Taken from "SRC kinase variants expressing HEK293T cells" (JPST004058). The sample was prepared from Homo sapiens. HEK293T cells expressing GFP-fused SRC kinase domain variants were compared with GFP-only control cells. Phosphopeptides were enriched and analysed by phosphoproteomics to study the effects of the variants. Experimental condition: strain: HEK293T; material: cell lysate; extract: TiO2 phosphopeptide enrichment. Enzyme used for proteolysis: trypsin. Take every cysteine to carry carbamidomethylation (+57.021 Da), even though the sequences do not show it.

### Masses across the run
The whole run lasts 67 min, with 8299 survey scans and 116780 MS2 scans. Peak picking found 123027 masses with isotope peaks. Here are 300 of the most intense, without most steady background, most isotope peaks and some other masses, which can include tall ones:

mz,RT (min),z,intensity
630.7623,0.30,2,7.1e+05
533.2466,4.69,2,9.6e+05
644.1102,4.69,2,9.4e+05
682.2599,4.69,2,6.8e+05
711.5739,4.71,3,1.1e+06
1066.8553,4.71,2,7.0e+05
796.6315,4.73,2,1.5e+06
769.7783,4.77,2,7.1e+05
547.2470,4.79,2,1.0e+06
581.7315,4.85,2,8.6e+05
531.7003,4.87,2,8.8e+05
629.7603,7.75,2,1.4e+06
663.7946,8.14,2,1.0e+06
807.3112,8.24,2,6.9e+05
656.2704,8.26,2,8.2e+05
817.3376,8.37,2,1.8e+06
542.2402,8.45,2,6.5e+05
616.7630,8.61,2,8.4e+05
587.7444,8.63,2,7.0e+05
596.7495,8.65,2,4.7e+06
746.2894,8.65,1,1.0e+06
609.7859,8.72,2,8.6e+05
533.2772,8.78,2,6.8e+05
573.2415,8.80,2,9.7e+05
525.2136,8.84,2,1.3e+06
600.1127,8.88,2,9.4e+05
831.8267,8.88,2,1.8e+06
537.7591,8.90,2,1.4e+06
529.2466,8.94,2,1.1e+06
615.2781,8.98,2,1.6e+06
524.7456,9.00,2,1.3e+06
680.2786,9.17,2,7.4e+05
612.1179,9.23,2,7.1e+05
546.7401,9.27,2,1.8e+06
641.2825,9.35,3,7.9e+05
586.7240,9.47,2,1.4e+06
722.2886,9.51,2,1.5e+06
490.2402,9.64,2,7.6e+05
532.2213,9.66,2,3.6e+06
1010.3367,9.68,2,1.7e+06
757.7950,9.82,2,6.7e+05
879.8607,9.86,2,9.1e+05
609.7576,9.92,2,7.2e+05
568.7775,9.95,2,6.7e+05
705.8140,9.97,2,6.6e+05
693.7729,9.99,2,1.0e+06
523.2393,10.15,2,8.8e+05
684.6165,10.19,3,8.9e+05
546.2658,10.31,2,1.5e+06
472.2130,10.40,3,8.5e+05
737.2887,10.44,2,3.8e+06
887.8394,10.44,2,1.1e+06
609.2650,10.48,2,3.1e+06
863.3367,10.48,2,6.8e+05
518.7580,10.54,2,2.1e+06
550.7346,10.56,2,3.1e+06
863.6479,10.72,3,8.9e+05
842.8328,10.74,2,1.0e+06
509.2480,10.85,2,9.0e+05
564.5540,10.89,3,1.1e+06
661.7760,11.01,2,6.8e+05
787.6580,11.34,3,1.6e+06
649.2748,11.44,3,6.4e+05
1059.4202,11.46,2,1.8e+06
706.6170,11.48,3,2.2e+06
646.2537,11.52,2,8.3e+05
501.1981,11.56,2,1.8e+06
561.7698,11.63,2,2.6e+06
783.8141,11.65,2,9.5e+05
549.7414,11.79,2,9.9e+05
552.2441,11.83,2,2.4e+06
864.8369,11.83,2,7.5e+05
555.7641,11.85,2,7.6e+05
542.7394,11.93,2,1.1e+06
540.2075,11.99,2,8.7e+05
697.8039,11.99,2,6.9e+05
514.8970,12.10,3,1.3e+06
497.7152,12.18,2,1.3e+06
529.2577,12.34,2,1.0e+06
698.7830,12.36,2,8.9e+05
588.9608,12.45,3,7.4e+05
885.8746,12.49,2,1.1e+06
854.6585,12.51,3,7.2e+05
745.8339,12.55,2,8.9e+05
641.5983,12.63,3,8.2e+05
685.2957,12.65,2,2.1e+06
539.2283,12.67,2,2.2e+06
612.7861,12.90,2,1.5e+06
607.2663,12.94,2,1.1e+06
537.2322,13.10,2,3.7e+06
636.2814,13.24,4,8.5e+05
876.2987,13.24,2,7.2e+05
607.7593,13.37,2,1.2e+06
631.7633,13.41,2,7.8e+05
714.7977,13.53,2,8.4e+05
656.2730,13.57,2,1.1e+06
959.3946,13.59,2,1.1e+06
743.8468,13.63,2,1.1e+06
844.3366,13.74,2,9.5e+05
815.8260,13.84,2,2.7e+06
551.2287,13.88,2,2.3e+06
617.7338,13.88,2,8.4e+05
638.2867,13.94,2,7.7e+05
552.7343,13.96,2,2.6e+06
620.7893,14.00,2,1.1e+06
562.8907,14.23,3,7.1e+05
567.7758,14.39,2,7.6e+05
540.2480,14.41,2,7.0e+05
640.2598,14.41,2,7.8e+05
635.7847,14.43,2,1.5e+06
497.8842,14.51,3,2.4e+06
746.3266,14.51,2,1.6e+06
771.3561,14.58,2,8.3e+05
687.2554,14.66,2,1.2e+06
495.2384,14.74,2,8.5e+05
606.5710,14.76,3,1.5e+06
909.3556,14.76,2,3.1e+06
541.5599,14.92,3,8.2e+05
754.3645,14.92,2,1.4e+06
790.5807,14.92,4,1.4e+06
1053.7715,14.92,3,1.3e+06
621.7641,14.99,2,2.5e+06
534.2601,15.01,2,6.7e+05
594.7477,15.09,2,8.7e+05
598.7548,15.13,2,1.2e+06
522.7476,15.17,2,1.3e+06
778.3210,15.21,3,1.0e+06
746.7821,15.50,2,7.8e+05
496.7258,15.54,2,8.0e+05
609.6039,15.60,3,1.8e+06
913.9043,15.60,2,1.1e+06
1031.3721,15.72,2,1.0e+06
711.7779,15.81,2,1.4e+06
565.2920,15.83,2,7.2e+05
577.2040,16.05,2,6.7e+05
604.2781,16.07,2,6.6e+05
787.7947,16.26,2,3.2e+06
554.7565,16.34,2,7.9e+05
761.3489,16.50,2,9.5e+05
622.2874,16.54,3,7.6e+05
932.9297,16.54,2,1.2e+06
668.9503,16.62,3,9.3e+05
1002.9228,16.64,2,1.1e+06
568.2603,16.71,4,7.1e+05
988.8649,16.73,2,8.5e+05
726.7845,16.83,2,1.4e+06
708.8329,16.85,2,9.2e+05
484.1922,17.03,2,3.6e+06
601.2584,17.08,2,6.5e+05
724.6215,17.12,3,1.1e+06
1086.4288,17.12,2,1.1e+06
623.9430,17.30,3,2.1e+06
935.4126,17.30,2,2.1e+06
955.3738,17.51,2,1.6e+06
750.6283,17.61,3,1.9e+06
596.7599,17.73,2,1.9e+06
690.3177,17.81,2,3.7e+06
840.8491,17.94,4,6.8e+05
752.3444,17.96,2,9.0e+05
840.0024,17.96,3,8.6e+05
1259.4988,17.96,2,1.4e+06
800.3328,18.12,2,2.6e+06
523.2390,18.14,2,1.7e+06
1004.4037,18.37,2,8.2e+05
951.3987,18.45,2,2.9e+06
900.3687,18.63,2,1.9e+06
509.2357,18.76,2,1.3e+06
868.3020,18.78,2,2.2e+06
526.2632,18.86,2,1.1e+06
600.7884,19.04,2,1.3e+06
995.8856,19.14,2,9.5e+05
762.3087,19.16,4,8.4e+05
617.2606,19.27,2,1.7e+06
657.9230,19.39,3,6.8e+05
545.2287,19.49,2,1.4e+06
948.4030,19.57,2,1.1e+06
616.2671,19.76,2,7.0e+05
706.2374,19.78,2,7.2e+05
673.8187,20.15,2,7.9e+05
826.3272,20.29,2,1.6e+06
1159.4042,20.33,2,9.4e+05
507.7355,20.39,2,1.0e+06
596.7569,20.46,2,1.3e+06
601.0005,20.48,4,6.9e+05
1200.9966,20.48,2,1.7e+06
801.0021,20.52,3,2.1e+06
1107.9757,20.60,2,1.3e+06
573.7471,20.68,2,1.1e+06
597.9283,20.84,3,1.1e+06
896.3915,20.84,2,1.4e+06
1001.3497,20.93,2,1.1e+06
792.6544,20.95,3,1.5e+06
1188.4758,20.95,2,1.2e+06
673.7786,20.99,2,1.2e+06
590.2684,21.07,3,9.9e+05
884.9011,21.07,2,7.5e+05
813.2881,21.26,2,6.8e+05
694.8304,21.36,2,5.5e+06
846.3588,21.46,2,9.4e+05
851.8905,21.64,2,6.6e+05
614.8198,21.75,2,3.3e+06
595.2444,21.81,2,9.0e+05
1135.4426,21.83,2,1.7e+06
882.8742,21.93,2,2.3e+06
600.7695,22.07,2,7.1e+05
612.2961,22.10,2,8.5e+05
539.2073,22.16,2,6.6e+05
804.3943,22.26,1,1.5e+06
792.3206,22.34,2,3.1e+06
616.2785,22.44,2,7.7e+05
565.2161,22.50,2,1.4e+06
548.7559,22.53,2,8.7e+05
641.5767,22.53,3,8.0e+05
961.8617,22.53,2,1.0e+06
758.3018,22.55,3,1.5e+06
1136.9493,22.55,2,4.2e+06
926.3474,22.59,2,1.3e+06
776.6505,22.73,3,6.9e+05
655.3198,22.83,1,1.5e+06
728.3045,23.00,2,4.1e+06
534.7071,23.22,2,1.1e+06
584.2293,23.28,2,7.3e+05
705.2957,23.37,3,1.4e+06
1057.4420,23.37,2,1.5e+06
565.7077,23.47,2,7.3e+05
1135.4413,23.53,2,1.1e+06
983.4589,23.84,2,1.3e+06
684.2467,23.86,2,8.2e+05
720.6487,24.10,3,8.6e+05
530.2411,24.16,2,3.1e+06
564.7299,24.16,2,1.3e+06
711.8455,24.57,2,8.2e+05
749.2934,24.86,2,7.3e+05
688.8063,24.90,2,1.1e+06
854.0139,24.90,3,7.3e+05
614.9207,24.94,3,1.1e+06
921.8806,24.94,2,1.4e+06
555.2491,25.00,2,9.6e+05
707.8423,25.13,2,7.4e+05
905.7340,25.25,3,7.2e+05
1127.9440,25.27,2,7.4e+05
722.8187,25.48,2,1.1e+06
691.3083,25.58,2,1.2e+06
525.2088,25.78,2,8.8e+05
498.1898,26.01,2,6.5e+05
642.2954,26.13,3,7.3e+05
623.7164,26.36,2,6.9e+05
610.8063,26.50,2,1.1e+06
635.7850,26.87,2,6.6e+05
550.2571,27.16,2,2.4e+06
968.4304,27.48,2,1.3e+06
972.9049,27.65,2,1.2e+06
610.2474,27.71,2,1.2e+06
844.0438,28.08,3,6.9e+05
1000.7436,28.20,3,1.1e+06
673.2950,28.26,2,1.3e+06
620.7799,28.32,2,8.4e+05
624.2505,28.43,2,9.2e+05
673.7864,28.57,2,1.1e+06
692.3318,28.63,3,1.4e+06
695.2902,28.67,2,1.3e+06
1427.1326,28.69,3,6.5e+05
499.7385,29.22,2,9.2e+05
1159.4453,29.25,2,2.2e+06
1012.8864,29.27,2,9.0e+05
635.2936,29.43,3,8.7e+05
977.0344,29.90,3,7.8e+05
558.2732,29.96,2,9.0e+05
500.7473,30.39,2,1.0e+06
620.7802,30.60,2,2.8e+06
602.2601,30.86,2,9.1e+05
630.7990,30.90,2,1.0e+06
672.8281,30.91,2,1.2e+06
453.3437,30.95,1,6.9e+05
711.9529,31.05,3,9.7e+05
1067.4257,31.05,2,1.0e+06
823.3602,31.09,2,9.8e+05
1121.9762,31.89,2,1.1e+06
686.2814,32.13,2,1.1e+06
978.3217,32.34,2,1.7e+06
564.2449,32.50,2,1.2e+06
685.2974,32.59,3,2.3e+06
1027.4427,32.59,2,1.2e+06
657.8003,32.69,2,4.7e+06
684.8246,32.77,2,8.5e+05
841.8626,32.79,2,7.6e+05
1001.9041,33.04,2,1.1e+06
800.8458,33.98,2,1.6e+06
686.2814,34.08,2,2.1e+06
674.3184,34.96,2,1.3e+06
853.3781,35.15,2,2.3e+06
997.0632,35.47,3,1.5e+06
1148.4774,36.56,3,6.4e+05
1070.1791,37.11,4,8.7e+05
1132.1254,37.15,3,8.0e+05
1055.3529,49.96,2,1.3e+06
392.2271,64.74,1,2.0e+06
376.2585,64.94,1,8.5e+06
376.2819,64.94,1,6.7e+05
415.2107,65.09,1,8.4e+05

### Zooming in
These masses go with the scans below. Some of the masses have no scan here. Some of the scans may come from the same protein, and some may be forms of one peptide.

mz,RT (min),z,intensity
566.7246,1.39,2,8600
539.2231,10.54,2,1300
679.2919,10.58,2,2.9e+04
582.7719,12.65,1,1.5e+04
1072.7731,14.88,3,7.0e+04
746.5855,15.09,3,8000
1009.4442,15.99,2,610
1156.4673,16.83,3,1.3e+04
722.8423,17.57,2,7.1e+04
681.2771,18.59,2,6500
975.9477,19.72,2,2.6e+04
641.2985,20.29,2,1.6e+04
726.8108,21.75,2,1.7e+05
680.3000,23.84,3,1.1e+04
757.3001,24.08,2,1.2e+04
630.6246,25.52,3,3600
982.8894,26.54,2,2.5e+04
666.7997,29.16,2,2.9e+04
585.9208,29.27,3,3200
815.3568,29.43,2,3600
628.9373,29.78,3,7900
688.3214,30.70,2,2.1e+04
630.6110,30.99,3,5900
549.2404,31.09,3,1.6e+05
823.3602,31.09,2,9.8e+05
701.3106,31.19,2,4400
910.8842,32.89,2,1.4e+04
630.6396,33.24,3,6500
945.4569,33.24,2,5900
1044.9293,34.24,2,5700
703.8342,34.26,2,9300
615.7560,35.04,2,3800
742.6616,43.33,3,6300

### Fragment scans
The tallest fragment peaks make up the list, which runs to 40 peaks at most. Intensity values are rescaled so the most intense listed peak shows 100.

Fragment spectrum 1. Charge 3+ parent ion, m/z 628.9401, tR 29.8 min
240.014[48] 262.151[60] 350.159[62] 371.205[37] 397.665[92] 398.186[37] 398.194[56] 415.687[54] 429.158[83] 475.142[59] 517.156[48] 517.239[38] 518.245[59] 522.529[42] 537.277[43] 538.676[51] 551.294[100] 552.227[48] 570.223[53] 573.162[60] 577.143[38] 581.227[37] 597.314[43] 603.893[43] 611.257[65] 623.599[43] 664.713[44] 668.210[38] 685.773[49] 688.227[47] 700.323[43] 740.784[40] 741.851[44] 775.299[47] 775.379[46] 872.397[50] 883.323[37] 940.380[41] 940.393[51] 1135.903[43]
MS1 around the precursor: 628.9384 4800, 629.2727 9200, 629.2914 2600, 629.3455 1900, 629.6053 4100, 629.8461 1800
Rank 1: DRVPTY(+79.97)QYNMNFEK
Match probability: 80%
Fragment annotation: 371.21 = b(3), 397.67 = b(6)-H2O++, 537.28 = y(4), 551.29 = b(5)-H2O, 552.23 = b(8)++, 940.39 = b(7)

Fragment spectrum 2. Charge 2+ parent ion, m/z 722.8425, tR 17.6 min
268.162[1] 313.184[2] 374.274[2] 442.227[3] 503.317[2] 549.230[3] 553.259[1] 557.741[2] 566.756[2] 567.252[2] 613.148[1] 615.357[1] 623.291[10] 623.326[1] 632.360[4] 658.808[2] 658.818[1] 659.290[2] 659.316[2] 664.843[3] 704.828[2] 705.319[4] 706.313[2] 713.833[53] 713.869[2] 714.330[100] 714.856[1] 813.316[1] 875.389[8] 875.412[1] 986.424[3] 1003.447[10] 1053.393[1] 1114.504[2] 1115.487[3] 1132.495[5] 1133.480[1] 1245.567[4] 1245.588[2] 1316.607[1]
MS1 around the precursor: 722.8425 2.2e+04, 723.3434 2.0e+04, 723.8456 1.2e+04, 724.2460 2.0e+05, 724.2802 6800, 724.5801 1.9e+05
Rank 1: QALEQY(+79.97)EEVKK
Match probability: 99%
Fragment annotation: 313.18 = b(3), 374.27 = y(3), 442.23 = b(4), 503.32 = y(4), 553.26 = b(5)-NH3, 557.74 = y(8)-H2O++, 623.29 = y(9)++, 632.36 = y(5), 658.81 = y(10)++, 659.32 = y(10)++ 13C, 713.83 = precursor-H2O++, 714.33 = precursor-NH3++, 813.32 = b(6), 875.39 = y(6), 986.42 = y(7)-NH3, 1003.45 = y(7), 1053.39 = b(8)-H2O, 1132.50 = y(8), 1245.57 = y(9), 1316.61 = y(10)

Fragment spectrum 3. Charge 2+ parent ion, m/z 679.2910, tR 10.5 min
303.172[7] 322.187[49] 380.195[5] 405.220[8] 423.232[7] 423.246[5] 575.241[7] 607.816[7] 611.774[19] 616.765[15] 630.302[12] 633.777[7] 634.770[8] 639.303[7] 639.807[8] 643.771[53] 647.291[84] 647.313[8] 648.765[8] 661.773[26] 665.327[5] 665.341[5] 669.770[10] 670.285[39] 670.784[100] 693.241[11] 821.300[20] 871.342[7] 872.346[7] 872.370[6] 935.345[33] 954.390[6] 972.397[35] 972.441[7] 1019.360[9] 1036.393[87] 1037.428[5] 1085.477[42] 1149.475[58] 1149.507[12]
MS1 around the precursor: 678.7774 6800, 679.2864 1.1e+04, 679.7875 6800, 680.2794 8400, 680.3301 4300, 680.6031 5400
Rank 1: AHLTNQY(+79.97)M(+15.99)QR
Match probability: 99%
Fragment annotation: 303.17 = y(2), 322.19 = b(3), 405.22 = b(4)-H2O, 423.23 = b(4), 575.24 = y(8)++, 611.77 = y(9)-CH4SO++, 630.30 = precursor-H3PO4++, 634.77 = y(9)-H2O++, 643.77 = y(9)++, 647.29 = precursor-CH4SO++, 665.34 = b(6), 670.29 = precursor-H2O++, 670.78 = precursor-NH3++, 693.24 = y(4), 821.30 = y(5), 871.34 = y(6)-CH4SO, 872.35 = y(6)-CH4SO 13C, 935.35 = y(6), 972.40 = y(7)-CH4SO, 1019.36 = y(7)-NH3, 1036.39 = y(7), 1085.48 = y(8)-CH4SO, 1149.48 = y(8)

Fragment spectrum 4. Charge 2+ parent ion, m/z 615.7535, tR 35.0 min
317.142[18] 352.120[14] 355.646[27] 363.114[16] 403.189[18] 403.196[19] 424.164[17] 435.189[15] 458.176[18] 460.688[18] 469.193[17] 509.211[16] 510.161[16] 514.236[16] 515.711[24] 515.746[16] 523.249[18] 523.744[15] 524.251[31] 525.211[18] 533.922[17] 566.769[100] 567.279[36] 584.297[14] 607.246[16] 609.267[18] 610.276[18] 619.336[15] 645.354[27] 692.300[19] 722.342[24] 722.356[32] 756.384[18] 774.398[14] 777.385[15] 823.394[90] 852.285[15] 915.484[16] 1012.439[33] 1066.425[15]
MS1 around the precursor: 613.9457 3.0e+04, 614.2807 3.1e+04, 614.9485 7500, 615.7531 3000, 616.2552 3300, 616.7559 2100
Rank 1: SMS(+79.97)AEDLLER
Match probability: 80%
Runners-up: S(+79.97)MSAEDLLER, probability 5%
Fragment annotation (first sequence): 523.25 = y(9)-H3PO4++, 566.77 = precursor-H3PO4++, 607.25 = precursor-NH3++, 645.35 = y(5), 756.38 = y(6)-H2O, 774.40 = y(6), 1012.44 = y(8)

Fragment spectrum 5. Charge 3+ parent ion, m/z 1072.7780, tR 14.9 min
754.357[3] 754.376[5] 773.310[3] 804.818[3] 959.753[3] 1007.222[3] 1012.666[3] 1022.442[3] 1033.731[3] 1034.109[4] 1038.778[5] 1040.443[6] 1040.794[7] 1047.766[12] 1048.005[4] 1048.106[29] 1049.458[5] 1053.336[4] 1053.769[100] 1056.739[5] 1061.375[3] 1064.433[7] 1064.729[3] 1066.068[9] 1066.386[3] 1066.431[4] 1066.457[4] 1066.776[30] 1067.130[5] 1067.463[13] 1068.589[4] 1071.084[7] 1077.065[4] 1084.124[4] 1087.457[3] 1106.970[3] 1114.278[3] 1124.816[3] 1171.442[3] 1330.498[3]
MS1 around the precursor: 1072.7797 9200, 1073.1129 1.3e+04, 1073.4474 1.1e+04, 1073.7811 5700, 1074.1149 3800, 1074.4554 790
Rank 1: no confident match

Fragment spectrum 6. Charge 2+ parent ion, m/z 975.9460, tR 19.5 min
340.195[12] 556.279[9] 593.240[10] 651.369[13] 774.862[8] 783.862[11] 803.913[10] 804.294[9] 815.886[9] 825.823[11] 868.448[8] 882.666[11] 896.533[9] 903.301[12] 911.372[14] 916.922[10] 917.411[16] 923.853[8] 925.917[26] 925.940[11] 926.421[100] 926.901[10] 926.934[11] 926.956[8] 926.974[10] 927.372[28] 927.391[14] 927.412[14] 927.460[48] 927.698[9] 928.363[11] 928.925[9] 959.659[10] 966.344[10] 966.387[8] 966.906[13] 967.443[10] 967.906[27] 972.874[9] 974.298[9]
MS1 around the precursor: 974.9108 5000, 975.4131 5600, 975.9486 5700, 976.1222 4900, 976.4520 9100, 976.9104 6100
Rank 1: AGLGS(+79.97)PERPPKTSPGS(+79.97)PR
Match probability: 30%
Runners-up: AGLGSPERPPKTS(+79.97)PGS(+79.97)PR, probability 20%
Fragment annotation (first sequence): 593.24 = y(5), 926.96 = precursor-H3PO4++, 927.41 = b(9)-H2O, 967.44 = precursor-NH3++

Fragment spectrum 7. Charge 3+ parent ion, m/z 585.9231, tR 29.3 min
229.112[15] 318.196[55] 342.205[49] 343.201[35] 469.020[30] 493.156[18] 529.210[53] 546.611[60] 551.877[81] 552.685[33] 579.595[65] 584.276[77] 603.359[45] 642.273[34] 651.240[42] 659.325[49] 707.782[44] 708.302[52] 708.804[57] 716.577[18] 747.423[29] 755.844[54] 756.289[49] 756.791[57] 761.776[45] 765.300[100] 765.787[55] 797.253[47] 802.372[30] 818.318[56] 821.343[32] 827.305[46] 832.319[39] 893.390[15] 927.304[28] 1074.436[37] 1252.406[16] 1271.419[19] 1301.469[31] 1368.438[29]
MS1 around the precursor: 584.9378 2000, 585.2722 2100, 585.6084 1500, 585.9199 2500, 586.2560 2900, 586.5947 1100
Rank 1: LLDIDETEY(+79.97)HADGGK
Match probability: 90%
Fragment annotation: 342.21 = b(3), 529.21 = y(9)++, 584.28 = y(6), 651.24 = y(11)++, 707.78 = y(12)++, 756.29 = y(13)-H2O++, 756.79 = y(13)-NH3++, 765.30 = y(13)++, 827.31 = y(7), 1301.47 = y(11)

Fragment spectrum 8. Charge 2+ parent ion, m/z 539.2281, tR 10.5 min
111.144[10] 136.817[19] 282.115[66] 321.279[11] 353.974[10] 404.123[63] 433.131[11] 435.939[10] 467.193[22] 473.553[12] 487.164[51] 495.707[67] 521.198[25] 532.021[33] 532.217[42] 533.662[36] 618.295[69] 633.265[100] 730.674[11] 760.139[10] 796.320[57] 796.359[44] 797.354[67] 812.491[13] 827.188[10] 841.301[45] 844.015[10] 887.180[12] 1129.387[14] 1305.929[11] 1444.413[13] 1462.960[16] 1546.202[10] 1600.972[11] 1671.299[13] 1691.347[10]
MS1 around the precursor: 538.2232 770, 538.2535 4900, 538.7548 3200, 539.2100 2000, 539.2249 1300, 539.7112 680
Rank 1: SGHYTAY(+79.97)AK
Match probability: 99%
Fragment annotation: 282.12 = b(3), 467.19 = y(7)++, 495.71 = y(8)++, 532.22 = y(4), 633.27 = y(5), 796.32 = y(6)

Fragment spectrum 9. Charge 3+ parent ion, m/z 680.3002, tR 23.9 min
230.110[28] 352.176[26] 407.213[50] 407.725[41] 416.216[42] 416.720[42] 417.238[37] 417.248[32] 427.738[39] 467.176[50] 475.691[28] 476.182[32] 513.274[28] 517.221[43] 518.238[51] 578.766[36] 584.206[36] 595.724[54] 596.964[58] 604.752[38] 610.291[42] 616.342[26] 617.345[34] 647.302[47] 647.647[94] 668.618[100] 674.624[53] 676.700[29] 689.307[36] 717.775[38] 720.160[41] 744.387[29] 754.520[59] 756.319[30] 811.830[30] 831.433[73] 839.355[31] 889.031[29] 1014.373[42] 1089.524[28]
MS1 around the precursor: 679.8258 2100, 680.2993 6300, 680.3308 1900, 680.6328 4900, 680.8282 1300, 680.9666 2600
Rank 1: EHY(+79.97)QALQEESQAQLER
Match probability: 90%
Fragment annotation: 407.21 = y(7)-H2O++, 416.22 = y(7)++, 416.72 = y(7)++ 13C, 417.25 = y(3), 467.18 = b(7)-NH3++, 475.69 = b(7)++, 595.72 = b(9)-H2O++, 616.34 = y(5), 647.65 = precursor-H3PO4+++, 674.62 = precursor-NH3+++, 744.39 = y(6), 811.83 = b(13)++, 831.43 = y(7), 1089.52 = y(9)

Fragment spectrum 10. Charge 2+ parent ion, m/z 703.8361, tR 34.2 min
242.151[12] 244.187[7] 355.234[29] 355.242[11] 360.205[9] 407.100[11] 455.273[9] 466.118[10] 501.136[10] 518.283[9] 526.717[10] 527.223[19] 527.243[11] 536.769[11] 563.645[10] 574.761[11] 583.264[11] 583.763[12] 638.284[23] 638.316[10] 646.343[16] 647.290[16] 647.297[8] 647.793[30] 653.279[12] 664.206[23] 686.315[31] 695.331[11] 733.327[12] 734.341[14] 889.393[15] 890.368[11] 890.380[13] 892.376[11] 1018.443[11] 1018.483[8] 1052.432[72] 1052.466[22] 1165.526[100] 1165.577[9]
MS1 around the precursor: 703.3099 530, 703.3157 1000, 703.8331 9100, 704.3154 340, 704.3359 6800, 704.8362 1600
Rank 1: LQIYY(+79.97)QELEK
Match probability: 75%
Runners-up: LQIY(+79.97)YQELEK, probability 20%
Fragment annotation (first sequence): 242.15 = b(2), 355.23 = b(3), 407.10 = int YY(+79.97), 501.14 = int Y(+79.97)QE, 518.28 = y(4), 526.72 = y(7)++, 583.26 = y(8)++, 583.76 = y(8)++ 13C, 638.28 = y(9)-H2O++, 646.34 = y(5), 647.29 = y(9)++, 664.21 = int YY(+79.97)QE, 695.33 = precursor-NH3++, 889.39 = b(6), 1018.44 = b(7), 1052.43 = y(7), 1165.53 = y(8)

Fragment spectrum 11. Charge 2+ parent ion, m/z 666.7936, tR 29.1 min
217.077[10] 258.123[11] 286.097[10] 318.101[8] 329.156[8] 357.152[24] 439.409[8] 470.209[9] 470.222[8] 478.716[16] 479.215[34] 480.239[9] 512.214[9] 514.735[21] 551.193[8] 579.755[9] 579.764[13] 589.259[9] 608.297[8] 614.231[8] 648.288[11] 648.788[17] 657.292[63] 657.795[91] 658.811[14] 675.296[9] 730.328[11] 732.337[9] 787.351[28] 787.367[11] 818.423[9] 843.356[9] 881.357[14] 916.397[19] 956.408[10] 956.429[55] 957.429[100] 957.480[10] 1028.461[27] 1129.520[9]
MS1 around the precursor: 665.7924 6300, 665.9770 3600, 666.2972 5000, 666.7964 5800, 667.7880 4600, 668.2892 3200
Rank 1: SSELEQY(+79.97)LQR
Match probability: 90%
Fragment annotation: 579.76 = y(8)++, 657.80 = precursor-H2O++, 787.35 = y(5), 916.40 = y(6)

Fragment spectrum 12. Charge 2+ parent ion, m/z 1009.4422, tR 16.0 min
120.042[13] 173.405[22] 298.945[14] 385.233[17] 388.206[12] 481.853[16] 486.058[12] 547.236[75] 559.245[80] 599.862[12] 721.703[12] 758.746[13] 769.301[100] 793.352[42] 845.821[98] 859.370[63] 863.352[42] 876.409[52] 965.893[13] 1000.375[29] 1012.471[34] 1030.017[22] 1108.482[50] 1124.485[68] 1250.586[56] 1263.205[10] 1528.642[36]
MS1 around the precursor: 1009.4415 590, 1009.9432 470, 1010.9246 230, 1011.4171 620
Rank 1: LTSTSTSDTQNINNS(+79.97)AQR
Match probability: 60%
Fragment annotation: 769.30 = y(6), 793.35 = b(8), 876.41 = b(9)-H2O, 1124.49 = y(9), 1528.64 = y(13)

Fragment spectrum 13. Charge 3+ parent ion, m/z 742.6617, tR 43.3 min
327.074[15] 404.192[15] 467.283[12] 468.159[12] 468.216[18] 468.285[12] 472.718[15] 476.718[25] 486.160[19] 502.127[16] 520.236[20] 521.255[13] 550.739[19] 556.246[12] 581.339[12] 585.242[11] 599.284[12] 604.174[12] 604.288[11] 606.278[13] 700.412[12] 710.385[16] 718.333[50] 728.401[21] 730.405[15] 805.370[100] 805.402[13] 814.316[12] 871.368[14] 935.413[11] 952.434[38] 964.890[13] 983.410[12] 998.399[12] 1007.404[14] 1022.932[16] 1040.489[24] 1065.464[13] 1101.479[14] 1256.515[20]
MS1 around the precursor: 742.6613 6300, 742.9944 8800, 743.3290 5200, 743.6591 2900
Rank 1: IVSWLEY(+79.97)ESSFSNEEAQK
Match probability: 75%
Runners-up: IVS(+79.97)WLEYESSFSNEEAQK, probability 10%
Fragment annotation (first sequence): 468.22 = y(8)-NH3++, 476.72 = y(8)++, 486.16 = int LEY(+79.97), 520.24 = y(9)++, 581.34 = b(5)-H2O, 604.29 = y(5), 710.39 = b(6)-H2O, 718.33 = y(6), 728.40 = b(6), 805.37 = y(7), 814.32 = y(13)++, 935.41 = y(8)-NH3, 952.43 = y(8), 998.40 = y(16)-H2O++, 1007.40 = y(16)++, 1256.52 = b(10)-H2O

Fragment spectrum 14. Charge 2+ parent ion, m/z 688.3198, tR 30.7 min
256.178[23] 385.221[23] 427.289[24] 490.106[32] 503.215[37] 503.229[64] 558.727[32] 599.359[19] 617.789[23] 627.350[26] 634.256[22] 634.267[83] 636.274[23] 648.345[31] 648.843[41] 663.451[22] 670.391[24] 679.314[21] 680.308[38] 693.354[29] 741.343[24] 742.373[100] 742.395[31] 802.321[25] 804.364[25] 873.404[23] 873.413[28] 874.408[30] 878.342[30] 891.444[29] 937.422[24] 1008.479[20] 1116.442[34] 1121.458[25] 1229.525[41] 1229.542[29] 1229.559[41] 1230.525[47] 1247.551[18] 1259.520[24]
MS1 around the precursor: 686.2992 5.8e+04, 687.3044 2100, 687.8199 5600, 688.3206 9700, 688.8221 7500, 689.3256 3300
Rank 1: VRELEDMY(+79.97)LK
Match probability: 99%
Fragment annotation: 256.18 = b(2), 385.22 = b(3), 490.11 = int DMY(+79.97), 503.23 = y(3), 558.73 = b(8)++, 627.35 = b(5), 634.27 = y(4), 679.31 = precursor-H2O++, 742.37 = b(6), 873.41 = b(7), 878.34 = y(6), 1116.44 = b(8), 1229.53 = b(9), 1230.53 = b(9) 13C, 1259.52 = y(9)-NH3

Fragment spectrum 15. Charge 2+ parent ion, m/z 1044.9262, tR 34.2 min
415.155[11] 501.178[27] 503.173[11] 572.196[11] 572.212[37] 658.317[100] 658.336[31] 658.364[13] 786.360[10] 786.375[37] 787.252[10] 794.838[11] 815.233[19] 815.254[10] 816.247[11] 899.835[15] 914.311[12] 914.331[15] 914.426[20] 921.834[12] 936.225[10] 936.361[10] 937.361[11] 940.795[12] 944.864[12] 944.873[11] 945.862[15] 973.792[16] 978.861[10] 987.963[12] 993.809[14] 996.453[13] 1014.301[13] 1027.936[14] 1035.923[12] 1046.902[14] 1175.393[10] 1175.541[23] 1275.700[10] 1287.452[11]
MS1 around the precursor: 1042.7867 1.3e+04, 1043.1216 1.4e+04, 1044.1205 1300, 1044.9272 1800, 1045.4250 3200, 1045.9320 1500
Rank 1: SLGY(+79.97)AY(+79.97)VNFQQPADAER
Match probability: 99%
Fragment annotation: 501.18 = b(4), 572.21 = b(5), 658.32 = y(6), 786.38 = y(7), 787.25 = a(6), 794.84 = y(13)++, 815.23 = b(6), 914.31 = b(7), 914.43 = y(8), 936.36 = y(15)-NH3++, 944.87 = y(15)++, 1035.92 = precursor-H2O++, 1175.54 = y(10)

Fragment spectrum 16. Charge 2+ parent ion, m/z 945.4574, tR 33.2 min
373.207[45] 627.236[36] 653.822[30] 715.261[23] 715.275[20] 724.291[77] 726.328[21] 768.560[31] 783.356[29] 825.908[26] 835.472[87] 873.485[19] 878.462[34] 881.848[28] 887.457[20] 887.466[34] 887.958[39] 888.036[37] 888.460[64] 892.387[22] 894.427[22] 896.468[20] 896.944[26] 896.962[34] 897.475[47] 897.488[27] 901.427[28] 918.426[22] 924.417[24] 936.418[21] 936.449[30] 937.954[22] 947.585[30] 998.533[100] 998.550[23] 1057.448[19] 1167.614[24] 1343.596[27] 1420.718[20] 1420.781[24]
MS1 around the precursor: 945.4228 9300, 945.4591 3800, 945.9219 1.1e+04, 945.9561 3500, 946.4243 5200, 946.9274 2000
Rank 1: LTIQEHLYPAPSS(+79.97)PEK
Match probability: 85%
Fragment annotation: 373.21 = y(3), 627.24 = y(5), 724.29 = y(6), 835.47 = b(7), 892.39 = y(8), 896.47 = precursor-H3PO4++, 896.96 = precursor-H3PO4++ 13C, 936.45 = precursor-H2O++, 998.53 = b(8)

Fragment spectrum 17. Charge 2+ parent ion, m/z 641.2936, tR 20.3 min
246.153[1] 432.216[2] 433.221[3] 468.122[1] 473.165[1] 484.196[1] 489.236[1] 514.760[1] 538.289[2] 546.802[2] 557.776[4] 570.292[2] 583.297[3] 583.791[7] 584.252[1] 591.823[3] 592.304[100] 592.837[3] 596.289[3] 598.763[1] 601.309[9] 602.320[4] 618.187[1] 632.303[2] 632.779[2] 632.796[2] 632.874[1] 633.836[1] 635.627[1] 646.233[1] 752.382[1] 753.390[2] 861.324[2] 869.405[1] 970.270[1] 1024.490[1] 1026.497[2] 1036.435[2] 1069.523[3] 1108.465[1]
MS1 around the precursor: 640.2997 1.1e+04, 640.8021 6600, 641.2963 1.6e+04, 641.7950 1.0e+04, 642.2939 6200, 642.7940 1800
Rank 1: no confident match

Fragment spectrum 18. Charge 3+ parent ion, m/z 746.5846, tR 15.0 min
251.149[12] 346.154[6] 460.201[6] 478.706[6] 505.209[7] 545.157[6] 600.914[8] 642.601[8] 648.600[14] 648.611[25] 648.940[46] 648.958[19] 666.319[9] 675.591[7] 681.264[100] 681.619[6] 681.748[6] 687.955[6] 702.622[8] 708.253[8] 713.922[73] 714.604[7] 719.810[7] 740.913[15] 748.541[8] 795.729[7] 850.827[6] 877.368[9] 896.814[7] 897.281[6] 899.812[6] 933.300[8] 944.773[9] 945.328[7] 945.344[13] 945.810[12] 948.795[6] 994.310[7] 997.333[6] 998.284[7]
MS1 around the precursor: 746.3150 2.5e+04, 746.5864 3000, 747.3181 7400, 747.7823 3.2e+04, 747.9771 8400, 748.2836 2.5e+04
Rank 1: HIVSNDS(+79.97)S(+79.97)DS(+79.97)DDESHEPK
Match probability: 10%
Runners-up: HIVSNDSS(+79.97)DS(+79.97)DDES(+79.97)HEPK, probability 10%; HIVSNDS(+79.97)S(+79.97)DSDDES(+79.97)HEPK, probability 10%; HIVSNDS(+79.97)SDS(+79.97)DDES(+79.97)HEPK, probability 10%
Fragment annotation (first sequence): 251.15 = b(2), 478.71 = y(8)++, 666.32 = b(6), 713.92 = precursor-H3PO4+++, 740.91 = precursor-NH3+++, 944.77 = y(15)++, 945.33 = y(16)-H3PO4++, 948.80 = b(16)-H3PO4++, 994.31 = y(16)++, 997.33 = b(17)-H3PO4++

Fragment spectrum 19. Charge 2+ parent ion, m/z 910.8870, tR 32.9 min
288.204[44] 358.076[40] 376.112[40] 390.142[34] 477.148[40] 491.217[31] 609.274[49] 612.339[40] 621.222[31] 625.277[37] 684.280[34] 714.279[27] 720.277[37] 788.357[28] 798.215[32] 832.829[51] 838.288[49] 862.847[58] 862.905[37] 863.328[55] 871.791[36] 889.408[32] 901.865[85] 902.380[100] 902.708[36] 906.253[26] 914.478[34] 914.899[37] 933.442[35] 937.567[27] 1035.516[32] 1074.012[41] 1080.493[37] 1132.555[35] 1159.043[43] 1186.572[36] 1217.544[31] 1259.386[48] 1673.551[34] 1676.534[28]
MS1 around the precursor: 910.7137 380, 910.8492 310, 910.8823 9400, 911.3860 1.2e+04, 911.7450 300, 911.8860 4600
Rank 1: GY(+79.97)GFVHFETQEAAER
Match probability: 90%
Fragment annotation: 358.08 = b(3), 609.27 = y(10)++, 901.87 = precursor-H2O++, 902.38 = precursor-NH3++, 1080.49 = y(9), 1217.54 = y(10)

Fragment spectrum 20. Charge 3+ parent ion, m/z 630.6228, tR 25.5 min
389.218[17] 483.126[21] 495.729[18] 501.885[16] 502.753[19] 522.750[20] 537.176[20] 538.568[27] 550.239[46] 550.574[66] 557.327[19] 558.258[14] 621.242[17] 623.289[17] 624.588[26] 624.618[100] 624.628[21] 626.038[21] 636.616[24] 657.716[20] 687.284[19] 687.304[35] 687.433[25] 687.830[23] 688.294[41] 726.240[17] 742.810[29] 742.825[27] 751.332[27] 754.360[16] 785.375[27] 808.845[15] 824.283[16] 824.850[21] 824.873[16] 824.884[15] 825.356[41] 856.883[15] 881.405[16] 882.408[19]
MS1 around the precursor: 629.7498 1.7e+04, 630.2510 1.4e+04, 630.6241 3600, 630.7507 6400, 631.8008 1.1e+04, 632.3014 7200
Rank 1: QLFQY(+79.97)QEGVREEQR
Match probability: 90%
Fragment annotation: 389.22 = b(3), 624.62 = precursor-H2O+++, 687.30 = y(10)++, 742.81 = y(11)-NH3++, 751.33 = y(11)++, 824.85 = y(12)++, 825.36 = y(12)++ 13C, 881.41 = y(13)++

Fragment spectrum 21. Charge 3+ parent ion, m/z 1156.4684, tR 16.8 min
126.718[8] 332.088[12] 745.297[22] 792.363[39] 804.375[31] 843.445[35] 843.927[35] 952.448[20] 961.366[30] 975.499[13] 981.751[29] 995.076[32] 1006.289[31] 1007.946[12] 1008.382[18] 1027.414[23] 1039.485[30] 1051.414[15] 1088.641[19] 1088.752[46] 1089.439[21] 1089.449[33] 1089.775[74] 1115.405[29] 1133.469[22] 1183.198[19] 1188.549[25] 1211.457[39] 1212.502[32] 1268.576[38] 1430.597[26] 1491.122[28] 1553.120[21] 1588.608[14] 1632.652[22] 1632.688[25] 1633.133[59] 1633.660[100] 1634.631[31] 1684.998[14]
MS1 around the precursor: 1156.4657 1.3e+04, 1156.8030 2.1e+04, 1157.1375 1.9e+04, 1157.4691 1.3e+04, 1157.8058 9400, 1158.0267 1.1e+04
Rank 1: no reliable match

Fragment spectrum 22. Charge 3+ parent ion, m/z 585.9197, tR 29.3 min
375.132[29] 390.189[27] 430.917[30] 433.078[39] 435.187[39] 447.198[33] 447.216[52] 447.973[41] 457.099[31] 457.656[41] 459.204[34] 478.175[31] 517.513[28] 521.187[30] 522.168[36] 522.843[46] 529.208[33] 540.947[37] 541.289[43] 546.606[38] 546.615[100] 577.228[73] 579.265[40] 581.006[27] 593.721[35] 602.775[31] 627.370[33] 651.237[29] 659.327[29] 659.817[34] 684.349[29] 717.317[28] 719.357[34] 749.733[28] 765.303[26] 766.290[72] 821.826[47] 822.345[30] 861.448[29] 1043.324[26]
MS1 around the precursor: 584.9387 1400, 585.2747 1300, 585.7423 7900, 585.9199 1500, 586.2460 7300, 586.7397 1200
The same precursor as scan 7 and at about the same time. Recurring here: scan 7's y(9)++, y(11)++ and y(13)++.
Rank 1: LLDIDETEY(+79.97)HADGGK
Match probability: 90%
Fragment annotation: 447.22 = y(5), 529.21 = y(9)++, 593.72 = y(10)++, 651.24 = y(11)++, 765.30 = y(13)++, 821.83 = y(14)++

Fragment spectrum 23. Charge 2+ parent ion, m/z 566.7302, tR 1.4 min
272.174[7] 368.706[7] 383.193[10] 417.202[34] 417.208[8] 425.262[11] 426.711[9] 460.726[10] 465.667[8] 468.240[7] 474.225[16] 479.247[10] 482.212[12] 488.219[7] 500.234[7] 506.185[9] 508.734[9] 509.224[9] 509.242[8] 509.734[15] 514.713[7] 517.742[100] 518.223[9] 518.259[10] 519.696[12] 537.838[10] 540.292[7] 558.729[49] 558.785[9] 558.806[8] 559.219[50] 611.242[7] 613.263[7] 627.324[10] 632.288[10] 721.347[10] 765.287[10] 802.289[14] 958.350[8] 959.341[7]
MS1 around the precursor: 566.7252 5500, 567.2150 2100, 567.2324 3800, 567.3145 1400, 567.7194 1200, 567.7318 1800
Rank 1: SNS(+79.97)HSDHIR
Match probability: 98%
Fragment annotation: 417.20 = y(7)-H3PO4++, 425.26 = y(3), 474.23 = y(8)-H3PO4++, 517.74 = precursor-H3PO4++, 540.29 = y(4), 627.32 = y(5), 958.35 = b(8)

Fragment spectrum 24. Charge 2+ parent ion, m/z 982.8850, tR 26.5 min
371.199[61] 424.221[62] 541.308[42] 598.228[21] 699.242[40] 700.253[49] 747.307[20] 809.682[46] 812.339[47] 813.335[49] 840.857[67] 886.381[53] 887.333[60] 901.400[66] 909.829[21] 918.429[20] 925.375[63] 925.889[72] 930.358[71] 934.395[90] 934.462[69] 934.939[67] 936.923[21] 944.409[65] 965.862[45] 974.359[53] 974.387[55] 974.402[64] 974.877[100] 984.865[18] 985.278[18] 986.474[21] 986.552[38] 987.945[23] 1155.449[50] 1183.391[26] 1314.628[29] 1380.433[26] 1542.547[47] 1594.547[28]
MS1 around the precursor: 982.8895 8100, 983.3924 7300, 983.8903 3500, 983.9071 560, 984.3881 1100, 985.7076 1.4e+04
Rank 1: DRVPTY(+79.97)QY(+79.97)NMNFEK
Match probability: 90%
Fragment annotation: 371.20 = b(3), 812.34 = b(6), 813.34 = b(6) 13C, 909.83 = b(13)++, 925.38 = y(13)++, 974.39 = precursor-NH3++, 1542.55 = b(11), 1594.55 = y(11)

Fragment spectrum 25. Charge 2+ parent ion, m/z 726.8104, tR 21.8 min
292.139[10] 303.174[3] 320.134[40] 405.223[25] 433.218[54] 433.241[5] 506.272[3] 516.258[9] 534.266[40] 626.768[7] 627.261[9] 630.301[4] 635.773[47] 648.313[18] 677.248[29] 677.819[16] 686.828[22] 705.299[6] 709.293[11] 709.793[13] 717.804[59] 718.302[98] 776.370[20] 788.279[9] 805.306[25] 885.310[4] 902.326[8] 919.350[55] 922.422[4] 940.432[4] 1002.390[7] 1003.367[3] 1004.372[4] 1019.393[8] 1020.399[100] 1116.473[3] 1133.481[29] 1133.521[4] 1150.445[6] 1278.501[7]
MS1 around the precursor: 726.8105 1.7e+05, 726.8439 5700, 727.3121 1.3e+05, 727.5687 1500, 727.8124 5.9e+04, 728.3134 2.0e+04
Rank 1: (-17.03)-QAHLTNQY(+79.97)MQR
Match probability: 99%
Fragment annotation: 292.14 = a(3), 303.17 = y(2), 320.13 = b(3), 405.22 = a(4), 433.22 = b(4), 506.27 = a(5), 516.26 = b(5)-H2O, 534.27 = b(5), 626.77 = y(9)-H2O++, 627.26 = y(9)-NH3++, 630.30 = b(6)-H2O, 635.77 = y(9)++, 648.31 = b(6), 677.25 = y(4), 677.82 = precursor-H3PO4++, 717.80 = precursor-H2O++, 718.30 = precursor-NH3++, 776.37 = b(7), 788.28 = y(5)-NH3, 805.31 = y(5), 902.33 = y(6)-NH3, 919.35 = y(6), 1003.37 = y(7)-NH3, 1004.37 = y(7)-NH3 13C, 1019.39 = b(8), 1020.40 = y(7), 1116.47 = y(8)-NH3, 1133.48 = y(8), 1150.45 = b(9), 1278.50 = b(10)

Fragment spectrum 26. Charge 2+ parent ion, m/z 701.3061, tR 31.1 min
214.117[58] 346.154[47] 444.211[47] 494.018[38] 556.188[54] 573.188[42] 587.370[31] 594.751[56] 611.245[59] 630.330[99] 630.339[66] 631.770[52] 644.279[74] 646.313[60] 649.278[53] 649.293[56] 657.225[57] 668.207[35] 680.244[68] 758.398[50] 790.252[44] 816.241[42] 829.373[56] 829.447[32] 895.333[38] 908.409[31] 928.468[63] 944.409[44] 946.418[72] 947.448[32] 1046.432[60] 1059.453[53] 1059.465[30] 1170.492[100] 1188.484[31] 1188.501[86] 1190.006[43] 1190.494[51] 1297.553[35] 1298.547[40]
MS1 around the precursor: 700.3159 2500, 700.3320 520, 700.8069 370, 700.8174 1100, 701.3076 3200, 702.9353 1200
Rank 1: NVEDDY(+79.97)IANLR
Match probability: 99%
Fragment annotation: 214.12 = b(2), 556.19 = b(5)-NH3, 594.75 = y(9)++, 644.28 = y(10)++, 816.24 = b(6), 944.41 = y(7), 1059.45 = y(8), 1170.49 = y(9)-H2O, 1188.50 = y(9)

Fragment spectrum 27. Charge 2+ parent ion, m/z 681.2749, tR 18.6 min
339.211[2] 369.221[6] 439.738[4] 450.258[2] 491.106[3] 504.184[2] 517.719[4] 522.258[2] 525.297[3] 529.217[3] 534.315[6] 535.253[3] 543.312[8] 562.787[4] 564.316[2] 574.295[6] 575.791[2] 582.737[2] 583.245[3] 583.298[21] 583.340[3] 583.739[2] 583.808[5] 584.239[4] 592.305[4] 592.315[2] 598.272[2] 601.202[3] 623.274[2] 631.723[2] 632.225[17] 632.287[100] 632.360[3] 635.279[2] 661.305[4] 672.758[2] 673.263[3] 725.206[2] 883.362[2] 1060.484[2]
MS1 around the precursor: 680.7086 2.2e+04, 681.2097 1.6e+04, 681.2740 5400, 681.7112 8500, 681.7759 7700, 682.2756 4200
Rank 1: not identified

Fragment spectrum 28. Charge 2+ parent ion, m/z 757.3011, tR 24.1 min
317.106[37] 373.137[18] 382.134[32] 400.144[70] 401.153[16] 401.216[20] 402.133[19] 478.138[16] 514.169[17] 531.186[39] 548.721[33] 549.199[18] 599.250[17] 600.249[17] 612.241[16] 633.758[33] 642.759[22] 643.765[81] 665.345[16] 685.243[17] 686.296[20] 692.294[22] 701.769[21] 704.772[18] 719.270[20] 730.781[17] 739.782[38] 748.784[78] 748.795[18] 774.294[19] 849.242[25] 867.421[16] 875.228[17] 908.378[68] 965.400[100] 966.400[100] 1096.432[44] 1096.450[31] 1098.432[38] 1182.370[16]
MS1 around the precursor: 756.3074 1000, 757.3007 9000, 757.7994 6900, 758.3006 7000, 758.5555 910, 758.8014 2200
Rank 1: no confident match

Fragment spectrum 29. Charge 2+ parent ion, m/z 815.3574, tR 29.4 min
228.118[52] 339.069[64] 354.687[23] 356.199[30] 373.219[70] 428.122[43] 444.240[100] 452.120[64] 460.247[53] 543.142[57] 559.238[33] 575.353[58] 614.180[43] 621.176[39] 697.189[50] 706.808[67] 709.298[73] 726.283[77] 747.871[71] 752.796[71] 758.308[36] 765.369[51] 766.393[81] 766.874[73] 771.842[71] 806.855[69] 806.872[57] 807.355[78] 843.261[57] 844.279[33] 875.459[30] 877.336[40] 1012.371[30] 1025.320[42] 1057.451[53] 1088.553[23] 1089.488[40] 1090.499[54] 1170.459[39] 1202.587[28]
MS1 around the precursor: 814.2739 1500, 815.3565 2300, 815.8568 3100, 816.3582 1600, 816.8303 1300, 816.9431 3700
Rank 1: SPY(+79.97)DGNETLLSPEK
Match probability: 90%
Fragment annotation: 428.12 = b(3), 460.25 = y(4), 543.14 = b(4), 697.19 = b(6)-NH3, 771.84 = y(13)++, 806.86 = precursor-NH3++, 807.36 = precursor-NH3++ 13C, 843.26 = b(7), 1170.46 = b(10), 1202.59 = y(11)

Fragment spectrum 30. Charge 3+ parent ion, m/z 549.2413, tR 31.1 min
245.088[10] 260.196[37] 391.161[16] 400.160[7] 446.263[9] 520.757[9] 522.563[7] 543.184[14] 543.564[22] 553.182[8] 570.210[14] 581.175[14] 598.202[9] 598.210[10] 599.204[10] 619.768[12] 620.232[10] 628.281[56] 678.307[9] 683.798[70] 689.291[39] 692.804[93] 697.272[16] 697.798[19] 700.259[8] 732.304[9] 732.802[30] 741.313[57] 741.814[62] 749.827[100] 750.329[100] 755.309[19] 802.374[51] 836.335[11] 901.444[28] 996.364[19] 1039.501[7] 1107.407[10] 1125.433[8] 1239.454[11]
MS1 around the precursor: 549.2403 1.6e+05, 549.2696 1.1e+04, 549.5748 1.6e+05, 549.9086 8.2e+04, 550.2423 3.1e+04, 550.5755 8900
Rank 1: FNECGHVLY(+79.97)ADIK
Match probability: 99%
Fragment annotation: 260.20 = y(2), 391.16 = b(3), 446.26 = y(4), 543.18 = int LY(+79.97)AD, 543.56 = precursor-NH3+++, 619.77 = y(10)-NH3++, 628.28 = y(10)++, 683.80 = y(11)-H2O++, 689.29 = y(5), 692.80 = y(11)++, 749.83 = y(12)++, 750.33 = y(12)++ 13C, 802.37 = y(6), 901.44 = y(7)

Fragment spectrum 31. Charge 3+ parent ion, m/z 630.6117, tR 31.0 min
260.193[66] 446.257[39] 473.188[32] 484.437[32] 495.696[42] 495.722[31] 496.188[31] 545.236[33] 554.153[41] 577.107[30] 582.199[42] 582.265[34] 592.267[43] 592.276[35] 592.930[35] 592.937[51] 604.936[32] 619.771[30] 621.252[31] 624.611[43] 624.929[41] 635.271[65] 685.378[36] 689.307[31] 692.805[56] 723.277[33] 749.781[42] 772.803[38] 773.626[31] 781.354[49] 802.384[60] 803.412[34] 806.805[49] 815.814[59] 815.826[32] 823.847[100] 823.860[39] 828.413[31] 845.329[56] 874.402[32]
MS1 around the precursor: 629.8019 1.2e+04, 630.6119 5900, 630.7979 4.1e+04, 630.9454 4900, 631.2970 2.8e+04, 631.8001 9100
Rank 1: DKFN(+0.98)ECGHVLY(+79.97)ADIK
Match probability: 25%
Fragment annotation: 260.19 = y(2), 446.26 = y(4), 592.27 = b(10)-H2O++, 619.77 = y(10)-NH3++, 624.61 = precursor-H2O+++, 624.93 = precursor-NH3+++, 635.27 = b(5), 692.81 = y(11)++, 749.78 = b(12)-NH3++, 802.38 = y(6), 806.81 = b(13)-H2O++, 815.81 = b(13)++, 823.85 = y(13)++

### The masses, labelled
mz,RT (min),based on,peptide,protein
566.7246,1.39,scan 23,SNS(+79.97)HSDHIR,C16orf87
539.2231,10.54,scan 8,SGHYTAY(+79.97)AK,USP16
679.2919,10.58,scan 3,AHLTNQY(+79.97)M(+15.99)QR,PABPC1 (or a close relative)
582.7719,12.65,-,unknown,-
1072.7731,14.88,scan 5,unknown,-
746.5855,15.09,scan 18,HIVSNDS(+79.97)S(+79.97)DS(+79.97)DDESHEPK (only a guess),"PLA2G4A, if the peptide is right"
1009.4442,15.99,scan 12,LTSTSTSDTQNINNS(+79.97)AQR (uncertain),"FRS2, if the peptide is right"
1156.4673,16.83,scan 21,unknown,-
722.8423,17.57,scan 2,QALEQY(+79.97)EEVKK,SWAP70
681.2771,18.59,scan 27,unknown,-
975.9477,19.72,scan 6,AGLGS(+79.97)PERPPKTSPGS(+79.97)PR (only a guess),"CCDC86, if the peptide is right"
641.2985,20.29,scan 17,unknown,-
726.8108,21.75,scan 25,(-17.03)-QAHLTNQY(+79.97)MQR,PABPC1
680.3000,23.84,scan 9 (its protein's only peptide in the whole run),EHY(+79.97)QALQEESQAQLER,CNTROB (rests on one peptide)
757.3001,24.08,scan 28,unknown,-
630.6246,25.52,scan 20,QLFQY(+79.97)QEGVREEQR,PCF11
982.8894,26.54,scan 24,DRVPTY(+79.97)QY(+79.97)NMNFEK,CASP7
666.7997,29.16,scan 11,SSELEQY(+79.97)LQR,SWAP70
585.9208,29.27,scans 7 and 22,LLDIDETEY(+79.97)HADGGK,ERBB2
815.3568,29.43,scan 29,SPY(+79.97)DGNETLLSPEK,QTRT1
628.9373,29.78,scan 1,DRVPTY(+79.97)QYNMNFEK (uncertain),"CASP7, if the peptide is right"
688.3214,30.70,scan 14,VRELEDMY(+79.97)LK,SWAP70
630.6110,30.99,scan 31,DKFN(+0.98)ECGHVLY(+79.97)ADIK (only a guess),"HNRNPM, if the peptide is right"
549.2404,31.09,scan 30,FNECGHVLY(+79.97)ADIK,HNRNPM
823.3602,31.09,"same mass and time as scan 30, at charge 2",FNECGHVLY(+79.97)ADIK,HNRNPM
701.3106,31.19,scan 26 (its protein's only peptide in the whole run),NVEDDY(+79.97)IANLR,DNAJB12 (rests on one peptide)
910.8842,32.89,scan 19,GY(+79.97)GFVHFETQEAAER,PABPC1
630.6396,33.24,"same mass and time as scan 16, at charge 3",LTIQEHLYPAPSS(+79.97)PEK,FAM171A1
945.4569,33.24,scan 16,LTIQEHLYPAPSS(+79.97)PEK,FAM171A1
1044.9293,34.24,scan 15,SLGY(+79.97)AY(+79.97)VNFQQPADAER,PABPC1 (or a close relative)
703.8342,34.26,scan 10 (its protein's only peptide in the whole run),LQIYY(+79.97)QELEK (site uncertain),DYNC2H1 (rests on one peptide)
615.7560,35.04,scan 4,SMS(+79.97)AEDLLER (site uncertain),SHROOM3
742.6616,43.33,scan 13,IVSWLEY(+79.97)ESSFSNEEAQK (site uncertain),FKBP4

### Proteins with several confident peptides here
- Scans 2, 11 and 14: 3 peptides of Switch-associated protein 70 (SWAP70, Q9UH65). These scans cover residues 409-428 and 512-522 of its 585 residues.
- Scans 3, 15, 19 and 25: 4 peptides of Polyadenylate-binding protein 1 (PABPC1, P11940). These scans cover residues 51-67, 139-153 and 375-385 of its 636 residues. 2 of the peptides could also come from a close relative.